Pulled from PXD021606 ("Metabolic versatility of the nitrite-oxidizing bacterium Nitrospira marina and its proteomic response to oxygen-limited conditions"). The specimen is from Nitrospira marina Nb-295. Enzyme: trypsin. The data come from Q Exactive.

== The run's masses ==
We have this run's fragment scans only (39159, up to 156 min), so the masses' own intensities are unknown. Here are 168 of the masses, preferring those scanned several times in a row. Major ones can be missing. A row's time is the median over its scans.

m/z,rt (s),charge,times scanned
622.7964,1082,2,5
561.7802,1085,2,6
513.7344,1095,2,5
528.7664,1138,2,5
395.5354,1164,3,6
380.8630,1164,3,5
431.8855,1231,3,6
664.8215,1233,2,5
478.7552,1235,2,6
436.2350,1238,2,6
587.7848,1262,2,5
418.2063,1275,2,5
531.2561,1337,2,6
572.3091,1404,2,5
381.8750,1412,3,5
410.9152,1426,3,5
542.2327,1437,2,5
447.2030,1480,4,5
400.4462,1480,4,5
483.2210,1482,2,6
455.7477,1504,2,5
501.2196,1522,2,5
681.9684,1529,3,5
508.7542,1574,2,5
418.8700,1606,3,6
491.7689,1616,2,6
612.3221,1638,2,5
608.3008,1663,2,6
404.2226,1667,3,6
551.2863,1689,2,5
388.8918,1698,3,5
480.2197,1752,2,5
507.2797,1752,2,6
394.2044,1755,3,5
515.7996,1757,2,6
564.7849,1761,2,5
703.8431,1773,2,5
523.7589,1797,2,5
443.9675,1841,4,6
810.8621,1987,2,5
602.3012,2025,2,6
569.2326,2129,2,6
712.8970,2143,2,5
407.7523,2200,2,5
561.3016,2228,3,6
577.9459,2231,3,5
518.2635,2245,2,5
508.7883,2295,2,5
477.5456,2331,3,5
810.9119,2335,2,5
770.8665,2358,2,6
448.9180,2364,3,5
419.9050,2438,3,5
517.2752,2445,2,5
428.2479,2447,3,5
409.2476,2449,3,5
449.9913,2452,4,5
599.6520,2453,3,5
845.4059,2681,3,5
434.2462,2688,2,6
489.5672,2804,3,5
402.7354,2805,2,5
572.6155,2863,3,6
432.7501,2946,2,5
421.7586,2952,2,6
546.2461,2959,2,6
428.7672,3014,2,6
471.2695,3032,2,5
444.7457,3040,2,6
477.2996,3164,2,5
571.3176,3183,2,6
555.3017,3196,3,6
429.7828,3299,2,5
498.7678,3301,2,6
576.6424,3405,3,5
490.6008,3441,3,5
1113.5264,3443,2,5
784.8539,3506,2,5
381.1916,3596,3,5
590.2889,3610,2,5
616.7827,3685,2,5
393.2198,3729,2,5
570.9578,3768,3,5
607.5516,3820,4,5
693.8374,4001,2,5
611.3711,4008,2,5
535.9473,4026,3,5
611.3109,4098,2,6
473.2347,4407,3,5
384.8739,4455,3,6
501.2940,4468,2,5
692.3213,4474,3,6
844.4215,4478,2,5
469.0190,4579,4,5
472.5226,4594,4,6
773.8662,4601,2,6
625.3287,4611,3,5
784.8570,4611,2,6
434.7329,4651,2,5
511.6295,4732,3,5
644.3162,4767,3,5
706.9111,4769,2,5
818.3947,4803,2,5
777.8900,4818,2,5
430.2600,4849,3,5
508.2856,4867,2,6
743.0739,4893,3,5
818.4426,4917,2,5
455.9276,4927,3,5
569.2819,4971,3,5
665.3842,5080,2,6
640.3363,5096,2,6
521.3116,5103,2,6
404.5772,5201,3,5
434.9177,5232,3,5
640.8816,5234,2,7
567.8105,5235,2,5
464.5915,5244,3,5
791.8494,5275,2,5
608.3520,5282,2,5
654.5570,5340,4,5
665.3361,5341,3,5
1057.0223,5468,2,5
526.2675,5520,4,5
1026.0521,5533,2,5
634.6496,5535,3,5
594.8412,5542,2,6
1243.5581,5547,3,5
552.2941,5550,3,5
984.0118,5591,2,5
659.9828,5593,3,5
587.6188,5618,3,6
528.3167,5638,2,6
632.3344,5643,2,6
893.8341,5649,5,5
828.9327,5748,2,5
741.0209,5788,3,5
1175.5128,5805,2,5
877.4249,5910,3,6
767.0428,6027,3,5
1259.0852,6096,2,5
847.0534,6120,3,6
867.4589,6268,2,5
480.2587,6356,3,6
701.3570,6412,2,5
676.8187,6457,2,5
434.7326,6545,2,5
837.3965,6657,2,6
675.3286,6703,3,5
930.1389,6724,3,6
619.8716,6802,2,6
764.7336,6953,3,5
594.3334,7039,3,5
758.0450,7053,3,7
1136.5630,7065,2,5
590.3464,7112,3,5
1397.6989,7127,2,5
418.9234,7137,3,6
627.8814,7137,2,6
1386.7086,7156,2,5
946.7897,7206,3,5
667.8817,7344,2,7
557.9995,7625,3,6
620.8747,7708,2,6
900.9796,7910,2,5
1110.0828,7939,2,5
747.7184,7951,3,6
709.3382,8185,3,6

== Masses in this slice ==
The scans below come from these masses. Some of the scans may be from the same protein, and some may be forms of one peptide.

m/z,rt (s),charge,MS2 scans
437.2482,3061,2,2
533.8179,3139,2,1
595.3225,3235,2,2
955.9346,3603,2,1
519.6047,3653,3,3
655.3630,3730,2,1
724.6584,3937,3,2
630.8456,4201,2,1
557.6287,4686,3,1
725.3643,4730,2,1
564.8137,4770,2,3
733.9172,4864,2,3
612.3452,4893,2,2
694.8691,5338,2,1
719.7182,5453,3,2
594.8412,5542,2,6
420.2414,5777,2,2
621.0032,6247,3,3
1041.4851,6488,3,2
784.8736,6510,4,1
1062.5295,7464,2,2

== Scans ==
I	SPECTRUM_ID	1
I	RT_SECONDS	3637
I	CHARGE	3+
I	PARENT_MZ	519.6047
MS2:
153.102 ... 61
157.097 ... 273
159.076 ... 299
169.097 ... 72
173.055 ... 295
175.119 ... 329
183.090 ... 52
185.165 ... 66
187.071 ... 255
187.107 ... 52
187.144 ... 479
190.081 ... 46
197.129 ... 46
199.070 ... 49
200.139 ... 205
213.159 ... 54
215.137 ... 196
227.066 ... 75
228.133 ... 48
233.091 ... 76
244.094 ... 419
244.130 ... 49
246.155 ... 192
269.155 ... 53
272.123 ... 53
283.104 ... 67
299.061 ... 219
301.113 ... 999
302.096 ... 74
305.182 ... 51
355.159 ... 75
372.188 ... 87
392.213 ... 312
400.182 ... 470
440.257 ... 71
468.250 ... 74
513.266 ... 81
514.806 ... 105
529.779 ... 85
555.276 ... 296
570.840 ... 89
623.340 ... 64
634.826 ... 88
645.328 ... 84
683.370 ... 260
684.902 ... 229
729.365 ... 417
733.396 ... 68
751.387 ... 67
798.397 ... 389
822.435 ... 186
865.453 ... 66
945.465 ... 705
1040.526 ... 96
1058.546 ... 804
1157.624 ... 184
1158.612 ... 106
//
Putative IDs: not identified

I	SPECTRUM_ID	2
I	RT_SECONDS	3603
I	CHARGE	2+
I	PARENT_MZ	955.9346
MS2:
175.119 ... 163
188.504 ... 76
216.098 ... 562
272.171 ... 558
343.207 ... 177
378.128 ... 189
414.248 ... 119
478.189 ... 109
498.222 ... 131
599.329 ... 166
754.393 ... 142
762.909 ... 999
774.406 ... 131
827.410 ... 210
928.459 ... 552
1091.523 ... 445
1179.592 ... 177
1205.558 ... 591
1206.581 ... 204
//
Putative IDs: unassigned

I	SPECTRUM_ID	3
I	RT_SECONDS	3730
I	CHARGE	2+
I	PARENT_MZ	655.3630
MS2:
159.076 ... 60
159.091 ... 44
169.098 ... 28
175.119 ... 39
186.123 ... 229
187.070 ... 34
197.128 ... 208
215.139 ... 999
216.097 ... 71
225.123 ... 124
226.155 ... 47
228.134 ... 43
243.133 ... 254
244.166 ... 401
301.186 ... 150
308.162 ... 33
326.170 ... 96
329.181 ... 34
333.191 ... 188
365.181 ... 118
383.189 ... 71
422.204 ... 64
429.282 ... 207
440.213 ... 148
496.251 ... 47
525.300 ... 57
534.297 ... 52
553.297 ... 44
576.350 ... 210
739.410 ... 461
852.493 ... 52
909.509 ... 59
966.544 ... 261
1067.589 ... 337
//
Putative IDs: {"ELTGGIYFGKPK": "99%"}
Source protein: 3-isopropylmalate dehydrogenase (leuB, D8PC07, Nitrospira defluvii)
Matched peaks:
- y2, 244.17
- y4, 429.28
- y5, 576.35
- y6, 739.41
- y7, 852.49
- y8, 909.51
- y9, 966.54
- y10, 1067.59
- y10 2+, 534.30
- b2, 243.13
- y2-H2O, 226.16
- b2-H2O, 225.12
- b3-H2O, 326.17
- b4-H2O, 383.19
- b5-H2O, 440.21
- b6-H2O, 553.30
- a2, 215.14
- int. TG, 159.08
- int. GK, 186.12
- int. TGG, 216.10
- int. GGI, 228.13
- int. LTGG, 329.18
- int. FGK, 333.19
- int. YFGK, 496.25

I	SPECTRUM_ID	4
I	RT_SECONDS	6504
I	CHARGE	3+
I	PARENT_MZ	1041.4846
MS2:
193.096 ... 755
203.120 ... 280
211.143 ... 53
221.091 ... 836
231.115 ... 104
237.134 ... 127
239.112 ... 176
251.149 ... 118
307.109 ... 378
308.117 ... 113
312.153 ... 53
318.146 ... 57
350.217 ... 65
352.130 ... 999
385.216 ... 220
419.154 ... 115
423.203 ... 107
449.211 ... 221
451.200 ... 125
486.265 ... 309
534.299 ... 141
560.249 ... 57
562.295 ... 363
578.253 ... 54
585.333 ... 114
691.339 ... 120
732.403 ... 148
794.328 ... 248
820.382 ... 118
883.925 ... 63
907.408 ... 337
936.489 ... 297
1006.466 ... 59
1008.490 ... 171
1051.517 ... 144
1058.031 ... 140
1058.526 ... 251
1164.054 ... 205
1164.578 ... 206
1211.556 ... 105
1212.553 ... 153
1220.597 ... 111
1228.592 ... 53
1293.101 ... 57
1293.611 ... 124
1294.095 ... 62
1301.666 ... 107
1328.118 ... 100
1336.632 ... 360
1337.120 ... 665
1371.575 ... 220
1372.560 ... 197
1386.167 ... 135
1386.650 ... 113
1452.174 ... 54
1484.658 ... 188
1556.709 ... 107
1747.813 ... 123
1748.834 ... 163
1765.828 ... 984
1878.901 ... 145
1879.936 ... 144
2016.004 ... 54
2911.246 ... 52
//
Putative IDs: {"GYMVSEEPDVHLPLALC(+57.02)C(+57.02)DGFFVTHTK": "99%"}
Source protein: Pyruvate:ferredoxin oxidoreductase, alpha subunit (NSPZN2_10338, A0ABM8QEV7, Nitrospira defluvii)
Matched peaks:
- y3, 385.22
- y4, 486.27
- y5, 585.33
- y6, 732.40
- y8, 936.49
- y9, 1051.52
- y10, 1211.56
- y11, 1371.58
- y12, 1484.66
- y15, 1765.83
- y16, 1878.90
- y17, 2016.00
- y17 2+, 1008.49
- y18 2+, 1058.03
- y20 2+, 1164.05
- y21 2+, 1228.59
- y22 2+, 1293.10
- y23 2+, 1336.63
- y24 2+, 1386.17
- b2, 221.09
- b3, 352.13
- b4, 451.20
- y15-H2O, 1747.81
- y15-NH3, 1748.83
- y23-NH3 2+, 1328.12
- a2, 193.10
- a4, 423.20
- int. MV-CO, 203.12
- int. LP, 211.14
- int. MV, 231.12
- int. VH, 237.13
- int. TH, 239.11
- int. HL, 251.15
- int. PDV, 312.15
- int. MVS, 318.15
- int. VHL, 350.22
- int. PDVH, 449.21
- int. PDVHL, 562.30
- y18 2+ iso1, 1058.53
- y10 iso1, 1212.55
- y22 2+ iso1, 1293.61

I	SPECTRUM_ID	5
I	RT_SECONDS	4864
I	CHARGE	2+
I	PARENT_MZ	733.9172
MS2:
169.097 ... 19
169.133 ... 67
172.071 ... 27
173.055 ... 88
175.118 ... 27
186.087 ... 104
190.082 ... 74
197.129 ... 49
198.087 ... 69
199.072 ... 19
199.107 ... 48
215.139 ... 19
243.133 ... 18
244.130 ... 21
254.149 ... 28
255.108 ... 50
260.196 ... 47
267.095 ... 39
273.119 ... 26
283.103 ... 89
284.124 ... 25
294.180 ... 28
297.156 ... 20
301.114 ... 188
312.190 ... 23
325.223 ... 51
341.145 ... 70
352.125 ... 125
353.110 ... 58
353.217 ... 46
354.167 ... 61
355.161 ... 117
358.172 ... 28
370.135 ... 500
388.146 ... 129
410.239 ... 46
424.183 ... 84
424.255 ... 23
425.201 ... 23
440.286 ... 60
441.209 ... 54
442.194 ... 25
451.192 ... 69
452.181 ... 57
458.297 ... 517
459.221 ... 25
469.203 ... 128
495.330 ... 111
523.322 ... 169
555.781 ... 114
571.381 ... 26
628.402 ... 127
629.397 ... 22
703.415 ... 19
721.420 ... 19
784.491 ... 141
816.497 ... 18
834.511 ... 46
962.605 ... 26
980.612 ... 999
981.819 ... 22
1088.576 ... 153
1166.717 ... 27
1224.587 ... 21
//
Putative IDs: {"DGQSVPVGVGLPTIK": "99%"}
Source protein: Putative peptidase (tldD, A0A0K2GAC9, Nitrospira moscoviensis)
Matched peaks:
- y2, 260.20
- y4, 458.30
- y5, 571.38
- y6, 628.40
- y8, 784.49
- y10, 980.61
- y12, 1166.72
- b2, 173.06
- b3, 301.11
- b4, 388.15
- y4-H2O, 440.29
- y10-H2O, 962.61
- b3-H2O, 283.10
- b4-H2O, 370.14
- b5-H2O, 469.20
- b12-H2O, 1088.58
- a3, 273.12
- int. VP-CO, 169.13
- int. GQ, 186.09
- int. VP, 197.13
- int. PT, 199.11
- int. TI, 215.14
- int. PVG, 254.15
- int. LPT-H2O, 294.18
- int. LPT, 312.19
- int. VPVG, 353.22
- int. PVGVG, 410.24
- int. PVGVGL, 523.32

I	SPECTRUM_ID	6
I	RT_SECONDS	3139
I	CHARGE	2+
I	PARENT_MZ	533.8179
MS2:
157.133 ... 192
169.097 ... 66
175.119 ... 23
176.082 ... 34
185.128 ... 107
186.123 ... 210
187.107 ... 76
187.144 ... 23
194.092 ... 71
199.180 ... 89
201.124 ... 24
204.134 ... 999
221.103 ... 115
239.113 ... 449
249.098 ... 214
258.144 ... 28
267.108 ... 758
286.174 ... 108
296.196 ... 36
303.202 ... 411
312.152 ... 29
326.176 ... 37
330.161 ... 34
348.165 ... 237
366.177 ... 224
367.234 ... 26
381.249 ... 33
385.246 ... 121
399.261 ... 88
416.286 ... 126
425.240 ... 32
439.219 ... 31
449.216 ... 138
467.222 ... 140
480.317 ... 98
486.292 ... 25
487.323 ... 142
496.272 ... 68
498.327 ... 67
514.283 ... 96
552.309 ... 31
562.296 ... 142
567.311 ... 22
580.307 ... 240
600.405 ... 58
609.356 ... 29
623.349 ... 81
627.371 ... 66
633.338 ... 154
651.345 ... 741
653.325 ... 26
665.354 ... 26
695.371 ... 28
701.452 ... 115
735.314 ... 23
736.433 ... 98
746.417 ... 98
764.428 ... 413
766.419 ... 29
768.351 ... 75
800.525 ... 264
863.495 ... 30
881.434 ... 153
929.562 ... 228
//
Putative IDs: unknown

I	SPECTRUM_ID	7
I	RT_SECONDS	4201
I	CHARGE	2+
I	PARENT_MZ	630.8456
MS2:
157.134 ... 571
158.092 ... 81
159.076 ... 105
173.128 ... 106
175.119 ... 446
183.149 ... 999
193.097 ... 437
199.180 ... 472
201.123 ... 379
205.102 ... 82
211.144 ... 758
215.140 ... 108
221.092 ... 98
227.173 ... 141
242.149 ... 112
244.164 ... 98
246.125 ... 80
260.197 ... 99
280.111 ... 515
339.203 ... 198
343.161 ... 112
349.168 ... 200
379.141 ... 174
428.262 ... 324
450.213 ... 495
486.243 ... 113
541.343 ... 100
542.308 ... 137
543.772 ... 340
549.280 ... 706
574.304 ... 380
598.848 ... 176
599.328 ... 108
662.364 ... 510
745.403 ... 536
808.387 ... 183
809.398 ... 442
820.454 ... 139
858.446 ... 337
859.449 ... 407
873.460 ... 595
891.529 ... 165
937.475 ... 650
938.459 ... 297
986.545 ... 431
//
Putative IDs: {"LPIQM(+15.99)IVTC(+71.04)R": "90%"}
Source protein: Pyruvate:ferredoxin oxidoreductase, alpha subunit (NSPZN2_10338, A0ABM8QEV7, Nitrospira defluvii)
Matched peaks:
- y1, 175.12
- y2, 349.17
- y3, 450.21
- y4, 549.28
- y5, 662.36
- y6, 809.40
- y9 2+, 574.30
- b2, 211.14
- b5, 599.33
- y1-NH3, 158.09
- y6-CH4SO, 745.40
- y7-CH4SO, 873.46
- y8-CH4SO, 986.55
- a2, 183.15
- precursor-CH4SO 2+, 598.85
- int. VT-CO, 173.13
- int. VT, 201.12
- int. IQ, 242.15
- int. PIQ, 339.20

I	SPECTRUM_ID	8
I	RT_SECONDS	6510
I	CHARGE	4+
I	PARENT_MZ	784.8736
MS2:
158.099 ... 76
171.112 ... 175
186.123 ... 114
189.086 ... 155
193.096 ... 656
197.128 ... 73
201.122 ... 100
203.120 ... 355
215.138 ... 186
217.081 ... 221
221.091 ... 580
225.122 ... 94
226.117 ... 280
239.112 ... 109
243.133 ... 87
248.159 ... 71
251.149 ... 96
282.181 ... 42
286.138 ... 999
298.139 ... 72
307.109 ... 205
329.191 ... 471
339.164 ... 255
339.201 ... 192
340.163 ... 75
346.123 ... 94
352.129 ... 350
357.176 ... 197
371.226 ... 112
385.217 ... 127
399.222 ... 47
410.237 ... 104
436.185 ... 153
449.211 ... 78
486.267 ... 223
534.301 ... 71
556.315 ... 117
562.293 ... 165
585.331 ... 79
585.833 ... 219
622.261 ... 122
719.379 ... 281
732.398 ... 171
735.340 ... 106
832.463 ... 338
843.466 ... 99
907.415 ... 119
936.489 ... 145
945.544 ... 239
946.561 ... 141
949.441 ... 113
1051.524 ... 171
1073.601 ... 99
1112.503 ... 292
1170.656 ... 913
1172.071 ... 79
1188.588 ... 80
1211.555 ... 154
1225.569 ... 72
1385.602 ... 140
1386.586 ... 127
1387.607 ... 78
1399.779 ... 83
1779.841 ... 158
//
Putative IDs: {"GYMVSEEPDVHLPLALC(+71.04)C(+57.02)DGFFVTHTK": "40%"}
Source protein: Pyruvate:ferredoxin oxidoreductase, alpha subunit (NSPZN2_10338, A0ABM8QEV7, Nitrospira defluvii), if the peptide is right
Matched peaks:
- y2, 248.16
- y3, 385.22
- y4, 486.27
- y5, 585.33
- y6, 732.40
- y8, 936.49
- y9, 1051.52
- y10, 1211.56
- y11, 1385.60
- y15, 1779.84
- b2, 221.09
- b3, 352.13
- a2, 193.10
- int. PLA, 282.18
- int. SEE, 346.12
- int. PDVH, 449.21
- int. PDVHL, 562.29

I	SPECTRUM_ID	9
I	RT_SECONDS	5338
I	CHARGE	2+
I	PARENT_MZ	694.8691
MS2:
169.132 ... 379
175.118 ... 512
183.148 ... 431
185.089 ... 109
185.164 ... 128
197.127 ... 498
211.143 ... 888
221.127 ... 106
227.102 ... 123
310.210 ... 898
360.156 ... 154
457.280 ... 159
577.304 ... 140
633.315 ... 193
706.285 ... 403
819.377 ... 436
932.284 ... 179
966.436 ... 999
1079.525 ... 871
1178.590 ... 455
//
Putative IDs: {"LPVIFIC(+57.02)E(+14.02)NNR": "85%"}
Source protein: Pyruvate dehydrogenase E1 component subunit alpha (pdhA, A0ABM8RN97, Nitrospira defluvii)
Matched peaks:
- y1, 175.12
- y5, 706.29
- y6, 819.38
- y7, 966.44
- y8, 1079.53
- y9, 1178.59
- b2, 211.14
- b3, 310.21
- a2, 183.15
- int. PV-CO, 169.13
- int. PV, 197.13
- int. PVIF, 457.28

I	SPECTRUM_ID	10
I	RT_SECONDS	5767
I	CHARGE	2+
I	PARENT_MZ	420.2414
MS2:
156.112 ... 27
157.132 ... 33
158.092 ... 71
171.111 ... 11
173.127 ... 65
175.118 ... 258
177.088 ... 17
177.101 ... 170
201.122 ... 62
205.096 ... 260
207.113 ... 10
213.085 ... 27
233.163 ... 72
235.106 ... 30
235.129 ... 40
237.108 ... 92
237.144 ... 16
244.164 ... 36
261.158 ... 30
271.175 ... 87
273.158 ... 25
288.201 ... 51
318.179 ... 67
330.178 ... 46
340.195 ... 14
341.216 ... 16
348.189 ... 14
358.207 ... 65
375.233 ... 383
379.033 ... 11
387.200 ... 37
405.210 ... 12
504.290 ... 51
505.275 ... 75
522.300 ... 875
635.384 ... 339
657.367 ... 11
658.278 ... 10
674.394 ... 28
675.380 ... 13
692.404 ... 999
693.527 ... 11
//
Putative IDs: {"FGLFSIR": "99%"}
Source protein: histidine kinase (NITMOv2_3271, A0A0K2GFN3, Nitrospira moscoviensis)
Matched peaks:
- y1, 175.12
- y2, 288.20
- y3, 375.23
- y4, 522.30
- y5, 635.38
- y6, 692.40
- b2, 205.10
- b3, 318.18
- y1-NH3, 158.09
- y2-NH3, 271.18
- y3-NH3, 358.21
- y4-H2O, 504.29
- y4-NH3, 505.28
- y6-H2O, 674.39
- y6-NH3, 675.38
- a2, 177.10
- int. GL, 171.11
- int. SI-CO, 173.13
- int. SI, 201.12
- int. FS-CO, 207.11
- int. LF-CO, 233.16
- int. FS, 235.11
- int. LF, 261.16
- int. LFS-H2O, 330.18
- int. LFS, 348.19
- int. GLFS, 405.21

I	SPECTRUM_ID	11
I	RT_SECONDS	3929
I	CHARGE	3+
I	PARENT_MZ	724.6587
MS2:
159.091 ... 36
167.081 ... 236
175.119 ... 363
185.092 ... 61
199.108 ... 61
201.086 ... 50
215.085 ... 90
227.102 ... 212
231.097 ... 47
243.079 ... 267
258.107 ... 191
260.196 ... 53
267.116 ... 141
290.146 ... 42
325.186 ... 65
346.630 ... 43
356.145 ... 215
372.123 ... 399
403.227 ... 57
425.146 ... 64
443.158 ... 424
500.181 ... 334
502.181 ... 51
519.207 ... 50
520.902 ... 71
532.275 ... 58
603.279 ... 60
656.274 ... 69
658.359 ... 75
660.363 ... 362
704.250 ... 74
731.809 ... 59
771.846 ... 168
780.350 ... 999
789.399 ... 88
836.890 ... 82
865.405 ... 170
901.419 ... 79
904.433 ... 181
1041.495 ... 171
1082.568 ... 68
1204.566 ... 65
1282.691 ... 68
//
Putative IDs: {"(-17.03)-QMEAGLPEEYHDEKELDR": "99%"}
Source protein: Putative Universal stress protein UspA (Modular protein) (NIDE0562, D8PAS7, Nitrospira defluvii)
Matched peaks:
- y1, 175.12
- y2, 290.15
- y3, 403.23
- y4, 532.28
- y5, 660.36
- y6, 789.40
- y7, 904.43
- y8, 1041.50
- y9, 1204.57
- y12 2+, 780.35
- y13 2+, 836.89
- y14 2+, 865.41
- b2, 243.08
- b3, 372.12
- b4, 443.16
- b5, 500.18
- y12-NH3 2+, 771.85
- b4-H2O, 425.15
- a2, 215.09
- int. PE-CO, 199.11
- int. EA, 201.09
- int. PE, 227.10
- int. EAG, 258.11
- int. PEE, 356.15
- int. PEEY, 519.21

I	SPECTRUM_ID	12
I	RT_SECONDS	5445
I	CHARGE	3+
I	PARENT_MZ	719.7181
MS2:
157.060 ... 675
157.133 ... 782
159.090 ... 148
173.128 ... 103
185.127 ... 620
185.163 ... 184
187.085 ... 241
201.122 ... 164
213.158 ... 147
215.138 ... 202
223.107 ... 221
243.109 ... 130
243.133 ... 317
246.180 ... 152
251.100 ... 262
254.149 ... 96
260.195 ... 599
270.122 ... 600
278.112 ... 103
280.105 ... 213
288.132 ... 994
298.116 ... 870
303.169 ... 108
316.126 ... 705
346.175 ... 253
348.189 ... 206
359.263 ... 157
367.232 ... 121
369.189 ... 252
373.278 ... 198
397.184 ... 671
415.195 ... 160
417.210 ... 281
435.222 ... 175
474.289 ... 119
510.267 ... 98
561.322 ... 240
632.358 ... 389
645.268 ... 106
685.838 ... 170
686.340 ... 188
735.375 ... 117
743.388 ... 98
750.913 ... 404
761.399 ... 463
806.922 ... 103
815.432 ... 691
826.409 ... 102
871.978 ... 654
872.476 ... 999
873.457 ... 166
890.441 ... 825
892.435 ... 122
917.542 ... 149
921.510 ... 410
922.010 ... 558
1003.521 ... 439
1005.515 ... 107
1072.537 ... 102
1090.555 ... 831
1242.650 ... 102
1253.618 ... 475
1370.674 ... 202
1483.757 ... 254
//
Putative IDs: {"EWVLENQANRPVYNALLK": "90%"}
Source protein: Ketol-acid reductoisomerase (NADP(+)) (ilvC, D8PC02, Nitrospira defluvii)
Matched peaks:
- y2, 260.20
- y3, 373.28
- y8, 917.54
- y13 2+, 750.91
- y14 2+, 815.43
- y15 2+, 871.98
- y16 2+, 921.51
- b2, 316.13
- b3, 415.20
- y14-NH3 2+, 806.92
- b2-H2O, 298.12
- b3-H2O, 397.18
- b4-H2O, 510.27
- a2, 288.13
- immonium W, 159.09
- y15 2+ iso1, 872.48
- y16 2+ iso1, 922.01

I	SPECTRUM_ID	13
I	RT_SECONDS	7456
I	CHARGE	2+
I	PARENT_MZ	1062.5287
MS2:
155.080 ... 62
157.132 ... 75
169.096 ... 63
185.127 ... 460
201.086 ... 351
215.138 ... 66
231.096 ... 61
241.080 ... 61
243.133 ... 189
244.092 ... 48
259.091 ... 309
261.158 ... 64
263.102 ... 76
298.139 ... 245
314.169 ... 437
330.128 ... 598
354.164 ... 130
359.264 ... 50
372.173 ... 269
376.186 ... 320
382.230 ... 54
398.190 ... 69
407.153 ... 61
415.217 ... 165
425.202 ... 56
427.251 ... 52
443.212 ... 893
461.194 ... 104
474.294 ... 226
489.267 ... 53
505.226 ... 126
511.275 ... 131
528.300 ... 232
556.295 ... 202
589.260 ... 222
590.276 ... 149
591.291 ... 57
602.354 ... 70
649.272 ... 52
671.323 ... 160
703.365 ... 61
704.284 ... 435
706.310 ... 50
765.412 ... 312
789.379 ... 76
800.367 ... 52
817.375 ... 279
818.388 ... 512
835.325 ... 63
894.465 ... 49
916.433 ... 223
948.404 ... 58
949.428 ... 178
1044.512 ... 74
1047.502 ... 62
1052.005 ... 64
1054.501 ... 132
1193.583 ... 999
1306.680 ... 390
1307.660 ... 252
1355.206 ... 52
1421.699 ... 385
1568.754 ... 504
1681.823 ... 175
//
Putative IDs: {"IAEELMFGEASTGAQNDLVK via the M+1 peak": "65%", "IAEELMFGEASTGAQN(+0.98)DLVK": "10%"}
The 1 Da shift has two readings: isotope or deamidation.
Source protein: ATP-dependent zinc metalloprotease FtsH (ftsH, A0A0K2GHB2, Nitrospira moscoviensis), if the peptide is right
Matched peaks, taking the likeliest candidate:
- y3, 359.26
- y4, 474.29
- b2, 185.13
- b3, 314.17
- b4, 443.21
- b5, 556.30
- b4-H2O, 425.20
- a2, 157.13
- a4, 415.22
- a5, 528.30

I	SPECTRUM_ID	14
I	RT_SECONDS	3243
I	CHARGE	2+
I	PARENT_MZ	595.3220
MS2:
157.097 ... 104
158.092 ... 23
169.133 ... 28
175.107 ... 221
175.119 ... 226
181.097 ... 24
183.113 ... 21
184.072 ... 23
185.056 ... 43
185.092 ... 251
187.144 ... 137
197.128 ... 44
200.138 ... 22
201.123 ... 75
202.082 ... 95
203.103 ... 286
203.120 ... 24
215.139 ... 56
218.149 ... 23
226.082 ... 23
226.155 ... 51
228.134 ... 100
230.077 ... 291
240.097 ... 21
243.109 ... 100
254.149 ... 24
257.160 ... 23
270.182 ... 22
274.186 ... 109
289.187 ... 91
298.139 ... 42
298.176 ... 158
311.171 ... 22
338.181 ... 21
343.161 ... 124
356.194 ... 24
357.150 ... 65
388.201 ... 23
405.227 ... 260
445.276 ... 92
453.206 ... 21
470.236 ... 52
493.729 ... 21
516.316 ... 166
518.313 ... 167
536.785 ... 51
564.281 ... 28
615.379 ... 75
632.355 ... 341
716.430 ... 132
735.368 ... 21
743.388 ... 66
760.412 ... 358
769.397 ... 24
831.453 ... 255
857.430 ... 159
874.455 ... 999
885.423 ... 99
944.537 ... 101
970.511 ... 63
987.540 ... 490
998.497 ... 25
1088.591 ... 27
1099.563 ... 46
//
Putative IDs: {"TTINQNMVIR": "95%"}
Source protein: Putative Sulfite reductase, contains SirA-like domain (Modular protein) (NIDE0407, D8PAC5, Nitrospira defluvii)
Matched peaks:
- y1, 175.12
- y4, 518.31
- y5, 632.36
- y6, 760.41
- y7, 874.46
- y8, 987.54
- y9, 1088.59
- b2, 203.10
- y1-NH3, 158.09
- y6-NH3, 743.39
- y7-NH3, 857.43
- y8-NH3, 970.51
- b2-H2O, 185.09
- b3-H2O, 298.18
- b9-NH3, 998.50
- a2, 175.11
- int. TI-CO, 187.14
- int. TI-H2O, 197.13
- int. IN-CO, 200.14
- int. TI, 215.14
- int. IN, 228.13
- int. NQ, 243.11
- int. INQ, 356.19
- int. NQN, 357.15
- int. INQN, 470.24

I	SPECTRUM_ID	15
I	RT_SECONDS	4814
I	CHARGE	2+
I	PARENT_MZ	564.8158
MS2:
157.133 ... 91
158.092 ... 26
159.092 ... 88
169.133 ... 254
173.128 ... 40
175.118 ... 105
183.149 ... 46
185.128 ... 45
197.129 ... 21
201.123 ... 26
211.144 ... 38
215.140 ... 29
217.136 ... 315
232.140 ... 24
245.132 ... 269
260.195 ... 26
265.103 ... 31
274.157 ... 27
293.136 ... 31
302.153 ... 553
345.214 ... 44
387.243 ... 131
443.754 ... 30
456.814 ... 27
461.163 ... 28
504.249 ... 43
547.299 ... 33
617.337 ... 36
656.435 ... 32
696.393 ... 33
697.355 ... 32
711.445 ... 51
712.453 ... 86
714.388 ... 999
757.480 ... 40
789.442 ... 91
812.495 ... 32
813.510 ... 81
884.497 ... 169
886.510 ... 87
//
Putative IDs: {"LMGIPLTGNGR": "99%"}
Source protein: Putative peptidase (tldD, A0A0K2GAC9, Nitrospira moscoviensis)
Matched peaks:
- y1, 175.12
- y2, 232.14
- y5, 504.25
- y6, 617.34
- y7, 714.39
- y9, 884.50
- b2, 245.13
- b3, 302.15
- y1-NH3, 158.09
- y7-NH3, 697.36
- a2, 217.14
- a3, 274.16
- int. IP-CO, 183.15
- int. LT-H2O, 197.13
- int. IP, 211.14
- int. LT, 215.14

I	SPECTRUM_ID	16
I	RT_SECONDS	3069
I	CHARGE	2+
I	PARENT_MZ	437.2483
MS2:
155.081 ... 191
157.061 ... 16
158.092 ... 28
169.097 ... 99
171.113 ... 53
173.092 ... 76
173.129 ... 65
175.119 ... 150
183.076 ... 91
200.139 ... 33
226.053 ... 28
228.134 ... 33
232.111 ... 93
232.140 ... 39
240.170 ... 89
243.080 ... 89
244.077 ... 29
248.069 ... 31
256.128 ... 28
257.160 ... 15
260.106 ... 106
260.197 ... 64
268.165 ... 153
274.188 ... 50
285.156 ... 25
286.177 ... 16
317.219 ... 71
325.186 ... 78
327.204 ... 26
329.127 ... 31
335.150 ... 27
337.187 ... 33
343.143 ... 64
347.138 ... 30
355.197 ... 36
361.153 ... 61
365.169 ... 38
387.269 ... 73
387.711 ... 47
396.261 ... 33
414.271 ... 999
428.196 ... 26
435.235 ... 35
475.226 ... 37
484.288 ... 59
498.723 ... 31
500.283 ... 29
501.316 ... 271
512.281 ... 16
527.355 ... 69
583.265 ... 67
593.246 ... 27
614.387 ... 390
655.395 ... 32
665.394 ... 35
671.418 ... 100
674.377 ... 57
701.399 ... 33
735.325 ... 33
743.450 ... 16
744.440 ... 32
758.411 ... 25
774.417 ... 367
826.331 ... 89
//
Putative IDs: {"VC(+57.02)SLPGIK": "99%"}
Source protein: ATP-citrate lyase, beta subunit (aclB, A0A0K2G827, Nitrospira moscoviensis)
Matched peaks:
- y2, 260.20
- y3, 317.22
- y4, 414.27
- y5, 527.36
- y6, 614.39
- y7, 774.42
- y7 2+, 387.71
- b2, 260.11
- b3, 347.14
- y4-H2O, 396.26
- b3-H2O, 329.13
- a2, 232.11
- int. PG, 155.08
- int. GI, 171.11
- int. C(+57.02)S, 248.07
- int. LPG, 268.17
- int. C(+57.02)SL-H2O, 343.14
- int. SLPG, 355.20
- int. C(+57.02)SL, 361.15

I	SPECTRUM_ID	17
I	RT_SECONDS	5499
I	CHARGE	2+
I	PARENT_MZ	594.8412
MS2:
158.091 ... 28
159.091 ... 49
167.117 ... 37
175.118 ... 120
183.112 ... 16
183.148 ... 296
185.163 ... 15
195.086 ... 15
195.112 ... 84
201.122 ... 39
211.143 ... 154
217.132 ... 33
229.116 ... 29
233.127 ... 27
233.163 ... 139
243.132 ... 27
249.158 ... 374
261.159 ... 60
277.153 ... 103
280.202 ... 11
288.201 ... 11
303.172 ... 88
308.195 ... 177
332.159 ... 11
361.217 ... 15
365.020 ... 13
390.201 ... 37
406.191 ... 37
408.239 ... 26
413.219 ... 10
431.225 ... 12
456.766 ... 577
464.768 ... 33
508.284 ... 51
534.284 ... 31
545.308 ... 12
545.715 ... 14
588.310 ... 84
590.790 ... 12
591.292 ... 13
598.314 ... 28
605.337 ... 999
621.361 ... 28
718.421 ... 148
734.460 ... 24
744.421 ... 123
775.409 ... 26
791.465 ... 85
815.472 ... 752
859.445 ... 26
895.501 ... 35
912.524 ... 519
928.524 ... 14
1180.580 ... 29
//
Putative IDs: {"IYPPIPFSVR": "99%"}
Source protein: Cytochrome c domain-containing protein (NSPZN2_160047, A0ABM8RBV7, Nitrospira defluvii)
Matched peaks:
- y1, 175.12
- y3, 361.22
- y4, 508.28
- y5, 605.34
- y5 2+, 303.17
- y6, 718.42
- y7, 815.47
- y7 2+, 408.24
- y8, 912.52
- y8 2+, 456.77
- b2, 277.15
- y1-NH3, 158.09
- y5-NH3, 588.31
- y8-NH3, 895.50
- a2, 249.16
- int. PP-CO, 167.12
- int. PI-CO, 183.15
- int. PP, 195.11
- int. PI, 211.14
- int. PPI, 308.20
- int. PFS, 332.16
- int. PFSV, 431.23

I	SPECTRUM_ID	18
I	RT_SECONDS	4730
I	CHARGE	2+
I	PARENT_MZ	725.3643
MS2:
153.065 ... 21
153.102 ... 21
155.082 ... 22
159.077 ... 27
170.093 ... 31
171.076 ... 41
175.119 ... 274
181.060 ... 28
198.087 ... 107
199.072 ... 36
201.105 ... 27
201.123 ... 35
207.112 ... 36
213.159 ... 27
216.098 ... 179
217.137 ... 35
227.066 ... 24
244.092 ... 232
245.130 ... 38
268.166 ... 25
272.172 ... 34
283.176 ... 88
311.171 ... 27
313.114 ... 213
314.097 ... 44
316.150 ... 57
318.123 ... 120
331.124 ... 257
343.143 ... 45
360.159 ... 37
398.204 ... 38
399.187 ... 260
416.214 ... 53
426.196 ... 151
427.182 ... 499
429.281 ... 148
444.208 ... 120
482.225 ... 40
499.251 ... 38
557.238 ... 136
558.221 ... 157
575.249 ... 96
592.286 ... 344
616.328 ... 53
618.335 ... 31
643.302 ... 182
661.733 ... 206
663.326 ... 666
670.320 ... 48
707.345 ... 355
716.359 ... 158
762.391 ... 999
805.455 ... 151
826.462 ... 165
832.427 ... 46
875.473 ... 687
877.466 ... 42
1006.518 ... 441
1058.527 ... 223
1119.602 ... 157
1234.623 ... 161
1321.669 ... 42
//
Putative IDs: {"QSDLMIVAGTVC(+57.02)R": "99%"}
Source protein: NADH-quinone oxidoreductase subunit B (nuoB, A0ABM8QPH2, Nitrospira defluvii)
Matched peaks:
- y1, 175.12
- y5, 592.29
- y6, 663.33
- y7, 762.39
- y8, 875.47
- y9, 1006.52
- y10, 1119.60
- y11, 1234.62
- y12, 1321.67
- b2, 216.10
- b3, 331.12
- b4, 444.21
- b5, 575.25
- y2-NH3, 318.12
- b2-H2O, 198.09
- b2-NH3, 199.07
- b3-H2O, 313.11
- b3-NH3, 314.10
- b4-H2O, 426.20
- b4-NH3, 427.18
- b5-H2O, 557.24
- b5-NH3, 558.22
- b6-H2O, 670.32
- a4, 416.21
- precursor-H2O 2+, 716.36
- int. GT, 159.08
- int. TV, 201.12
- int. IV, 213.16
- int. LM-CO, 217.14
- int. LM, 245.13
- int. SDL, 316.15
- int. DLM, 360.16

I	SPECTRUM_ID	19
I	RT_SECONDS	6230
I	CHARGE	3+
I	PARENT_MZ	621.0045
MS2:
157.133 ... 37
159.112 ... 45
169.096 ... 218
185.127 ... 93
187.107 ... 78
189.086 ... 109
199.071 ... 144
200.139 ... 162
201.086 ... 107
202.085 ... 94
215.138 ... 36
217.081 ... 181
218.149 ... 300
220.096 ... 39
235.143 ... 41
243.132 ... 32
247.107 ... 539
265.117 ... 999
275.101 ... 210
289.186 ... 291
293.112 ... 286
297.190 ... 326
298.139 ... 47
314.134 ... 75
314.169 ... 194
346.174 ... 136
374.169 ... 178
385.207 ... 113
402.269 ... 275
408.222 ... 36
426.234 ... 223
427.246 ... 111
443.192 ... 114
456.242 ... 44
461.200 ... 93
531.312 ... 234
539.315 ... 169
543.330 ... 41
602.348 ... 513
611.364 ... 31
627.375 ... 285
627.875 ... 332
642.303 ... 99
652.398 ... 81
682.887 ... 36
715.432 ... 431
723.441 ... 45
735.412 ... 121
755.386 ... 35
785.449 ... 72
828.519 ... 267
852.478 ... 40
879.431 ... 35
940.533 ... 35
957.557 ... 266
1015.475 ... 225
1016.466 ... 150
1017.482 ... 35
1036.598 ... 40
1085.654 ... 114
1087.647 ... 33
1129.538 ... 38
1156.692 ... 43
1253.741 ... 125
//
Putative IDs: {"EYVSEPAKQ(+0.98)LLAELAAK": "99%"}
Source protein: Pyruvate:ferredoxin oxidoreductase, beta subunit (porB, A0A0K2G8G1, Nitrospira moscoviensis)
Matched peaks:
- y2, 218.15
- y3, 289.19
- y4, 402.27
- y5, 531.31
- y6, 602.35
- y7, 715.43
- y8, 828.52
- y9, 957.56
- y10, 1085.65
- y10 2+, 543.33
- y11, 1156.69
- y12, 1253.74
- y12 2+, 627.38
- y14 2+, 735.41
- b2, 293.11
- y2-H2O, 200.14
- y9-NH3, 940.53
- y13-H2O 2+, 682.89
- b2-H2O, 275.10
- b3-H2O, 374.17
- b4-H2O, 461.20
- b9-H2O, 1015.48
- b10-NH3, 1129.54
- a2, 265.12
- int. LA-CO, 157.13
- int. VS-CO, 159.11
- int. PA, 169.10
- int. LA, 185.13
- int. VS, 187.11
- int. SE-CO, 189.09
- int. SE-H2O, 199.07
- int. AE, 201.09
- int. Q(+0.98)L-CO, 215.14
- int. SE, 217.08
- int. Q(+0.98)L, 243.13
- int. PAK, 297.19
- int. EPA, 298.14
- int. SEP, 314.13
- int. LAE, 314.17
- int. AELA, 385.21
- int. EPAK, 426.23
- int. PAKQ(+0.98)L, 539.32
- int. PAKQ(+0.98)LL, 652.40
- y12 2+ iso1, 627.88

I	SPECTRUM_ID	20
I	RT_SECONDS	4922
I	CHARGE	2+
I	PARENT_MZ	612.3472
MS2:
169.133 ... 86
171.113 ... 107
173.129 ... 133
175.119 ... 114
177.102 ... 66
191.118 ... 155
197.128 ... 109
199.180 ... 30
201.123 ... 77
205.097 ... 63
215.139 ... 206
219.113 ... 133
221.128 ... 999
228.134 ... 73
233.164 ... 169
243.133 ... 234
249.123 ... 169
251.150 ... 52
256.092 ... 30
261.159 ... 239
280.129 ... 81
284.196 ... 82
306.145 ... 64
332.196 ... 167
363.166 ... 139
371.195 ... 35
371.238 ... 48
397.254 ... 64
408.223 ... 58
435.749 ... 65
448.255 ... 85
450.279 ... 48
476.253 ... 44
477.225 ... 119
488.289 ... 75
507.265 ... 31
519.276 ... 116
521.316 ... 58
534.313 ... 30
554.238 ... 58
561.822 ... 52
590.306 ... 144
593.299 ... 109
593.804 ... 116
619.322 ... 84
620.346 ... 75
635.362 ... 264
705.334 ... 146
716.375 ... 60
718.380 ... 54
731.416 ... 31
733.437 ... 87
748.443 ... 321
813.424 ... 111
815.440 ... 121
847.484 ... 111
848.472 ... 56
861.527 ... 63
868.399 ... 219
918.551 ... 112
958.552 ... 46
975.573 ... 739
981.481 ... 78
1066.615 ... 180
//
Putative IDs: {"TFGGIINGFR(+14.02)K": "75%"}
Source protein: ATP-citrate lyase, beta subunit (aclB, A0A0K2G827, Nitrospira moscoviensis), if the peptide is right
Matched peaks:
- y4, 521.32
- y5, 635.36
- y6, 748.44
- y7, 861.53
- y8, 918.55
- y9, 975.57
- y9 2+, 488.29
- y10 2+, 561.82
- b2, 249.12
- b3, 306.15
- b4, 363.17
- b5, 476.25
- y6-NH3, 731.42
- y9-NH3, 958.55
- a2, 221.13
- a5, 448.26
- int. GGI, 228.13
- int. GII, 284.20

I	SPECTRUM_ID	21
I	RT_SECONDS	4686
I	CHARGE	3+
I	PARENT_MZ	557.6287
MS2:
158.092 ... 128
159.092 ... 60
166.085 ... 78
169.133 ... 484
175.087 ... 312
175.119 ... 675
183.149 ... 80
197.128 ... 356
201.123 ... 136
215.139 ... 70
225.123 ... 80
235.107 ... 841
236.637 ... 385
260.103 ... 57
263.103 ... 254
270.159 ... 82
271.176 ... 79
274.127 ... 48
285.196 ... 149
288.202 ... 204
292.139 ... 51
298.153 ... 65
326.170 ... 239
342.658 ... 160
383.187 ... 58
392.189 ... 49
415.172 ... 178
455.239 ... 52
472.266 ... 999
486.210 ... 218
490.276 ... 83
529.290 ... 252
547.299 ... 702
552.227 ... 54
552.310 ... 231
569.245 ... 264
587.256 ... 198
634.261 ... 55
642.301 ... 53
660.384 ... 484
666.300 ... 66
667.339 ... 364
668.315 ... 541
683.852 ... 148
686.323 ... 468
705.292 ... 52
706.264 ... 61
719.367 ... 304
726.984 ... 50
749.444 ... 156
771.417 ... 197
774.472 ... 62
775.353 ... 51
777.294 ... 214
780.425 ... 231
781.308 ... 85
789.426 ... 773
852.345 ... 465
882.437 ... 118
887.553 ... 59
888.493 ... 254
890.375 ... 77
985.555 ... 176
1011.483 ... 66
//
Putative IDs: none found

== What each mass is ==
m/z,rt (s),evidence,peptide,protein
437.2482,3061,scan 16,VC(+57.02)SLPGIK,aclB
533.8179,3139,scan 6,unassigned,-
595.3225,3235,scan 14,TTINQNMVIR,"Putative Sulfite reductase, contains SirA-like domain (Modular protein) (D8PAC5)"
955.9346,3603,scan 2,unassigned,-
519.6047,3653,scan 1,unassigned,-
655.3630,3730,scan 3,ELTGGIYFGKPK,leuB
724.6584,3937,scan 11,(-17.03)-QMEAGLPEEYHDEKELDR,Putative Universal stress protein UspA (Modular protein) (D8PAS7)
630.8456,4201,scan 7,LPIQM(+15.99)IVTC(+71.04)R,"Pyruvate:ferredoxin oxidoreductase, alpha subunit (A0ABM8QEV7)"
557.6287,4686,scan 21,unassigned,-
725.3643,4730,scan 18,QSDLMIVAGTVC(+57.02)R,nuoB
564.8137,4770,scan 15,LMGIPLTGNGR,tldD
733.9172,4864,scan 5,DGQSVPVGVGLPTIK,tldD
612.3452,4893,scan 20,TFGGIINGFR(+14.02)K (uncertain),"aclB, if the peptide is right"
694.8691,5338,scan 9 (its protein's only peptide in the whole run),LPVIFIC(+57.02)E(+14.02)NNR,pdhA (rests on one peptide)
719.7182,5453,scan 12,EWVLENQANRPVYNALLK,ilvC
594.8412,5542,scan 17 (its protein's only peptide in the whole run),IYPPIPFSVR,Cytochrome c domain-containing protein (A0ABM8RBV7) (rests on one peptide)
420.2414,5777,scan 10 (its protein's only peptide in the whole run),FGLFSIR,histidine kinase (A0A0K2GFN3) (rests on one peptide)
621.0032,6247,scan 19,EYVSEPAKQ(+0.98)LLAELAAK,porB
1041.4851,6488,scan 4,GYMVSEEPDVHLPLALC(+57.02)C(+57.02)DGFFVTHTK,"Pyruvate:ferredoxin oxidoreductase, alpha subunit (A0ABM8QEV7)"
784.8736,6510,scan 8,GYMVSEEPDVHLPLALC(+71.04)C(+57.02)DGFFVTHTK (only a guess),"Pyruvate:ferredoxin oxidoreductase, alpha subunit (A0ABM8QEV7), if the peptide is right"
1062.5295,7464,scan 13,IAEELMFGEASTGAQNDLVK via the M+1 peak (uncertain),"ftsH, if the peptide is right"

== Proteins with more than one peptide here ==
- Scans 4 and 7: 2 peptides of Pyruvate:ferredoxin oxidoreductase, alpha subunit (NSPZN2_10338, A0ABM8QEV7, Nitrospira defluvii). These scans cover residues 127-136 and 177-203 of its 403 residues. Scan 8 may belong here too.
- Scans 5 and 15: 2 peptides of Putative peptidase (tldD, A0A0K2GAC9, Nitrospira moscoviensis). These scans cover residues 353-363 and 469-483 of its 494 residues.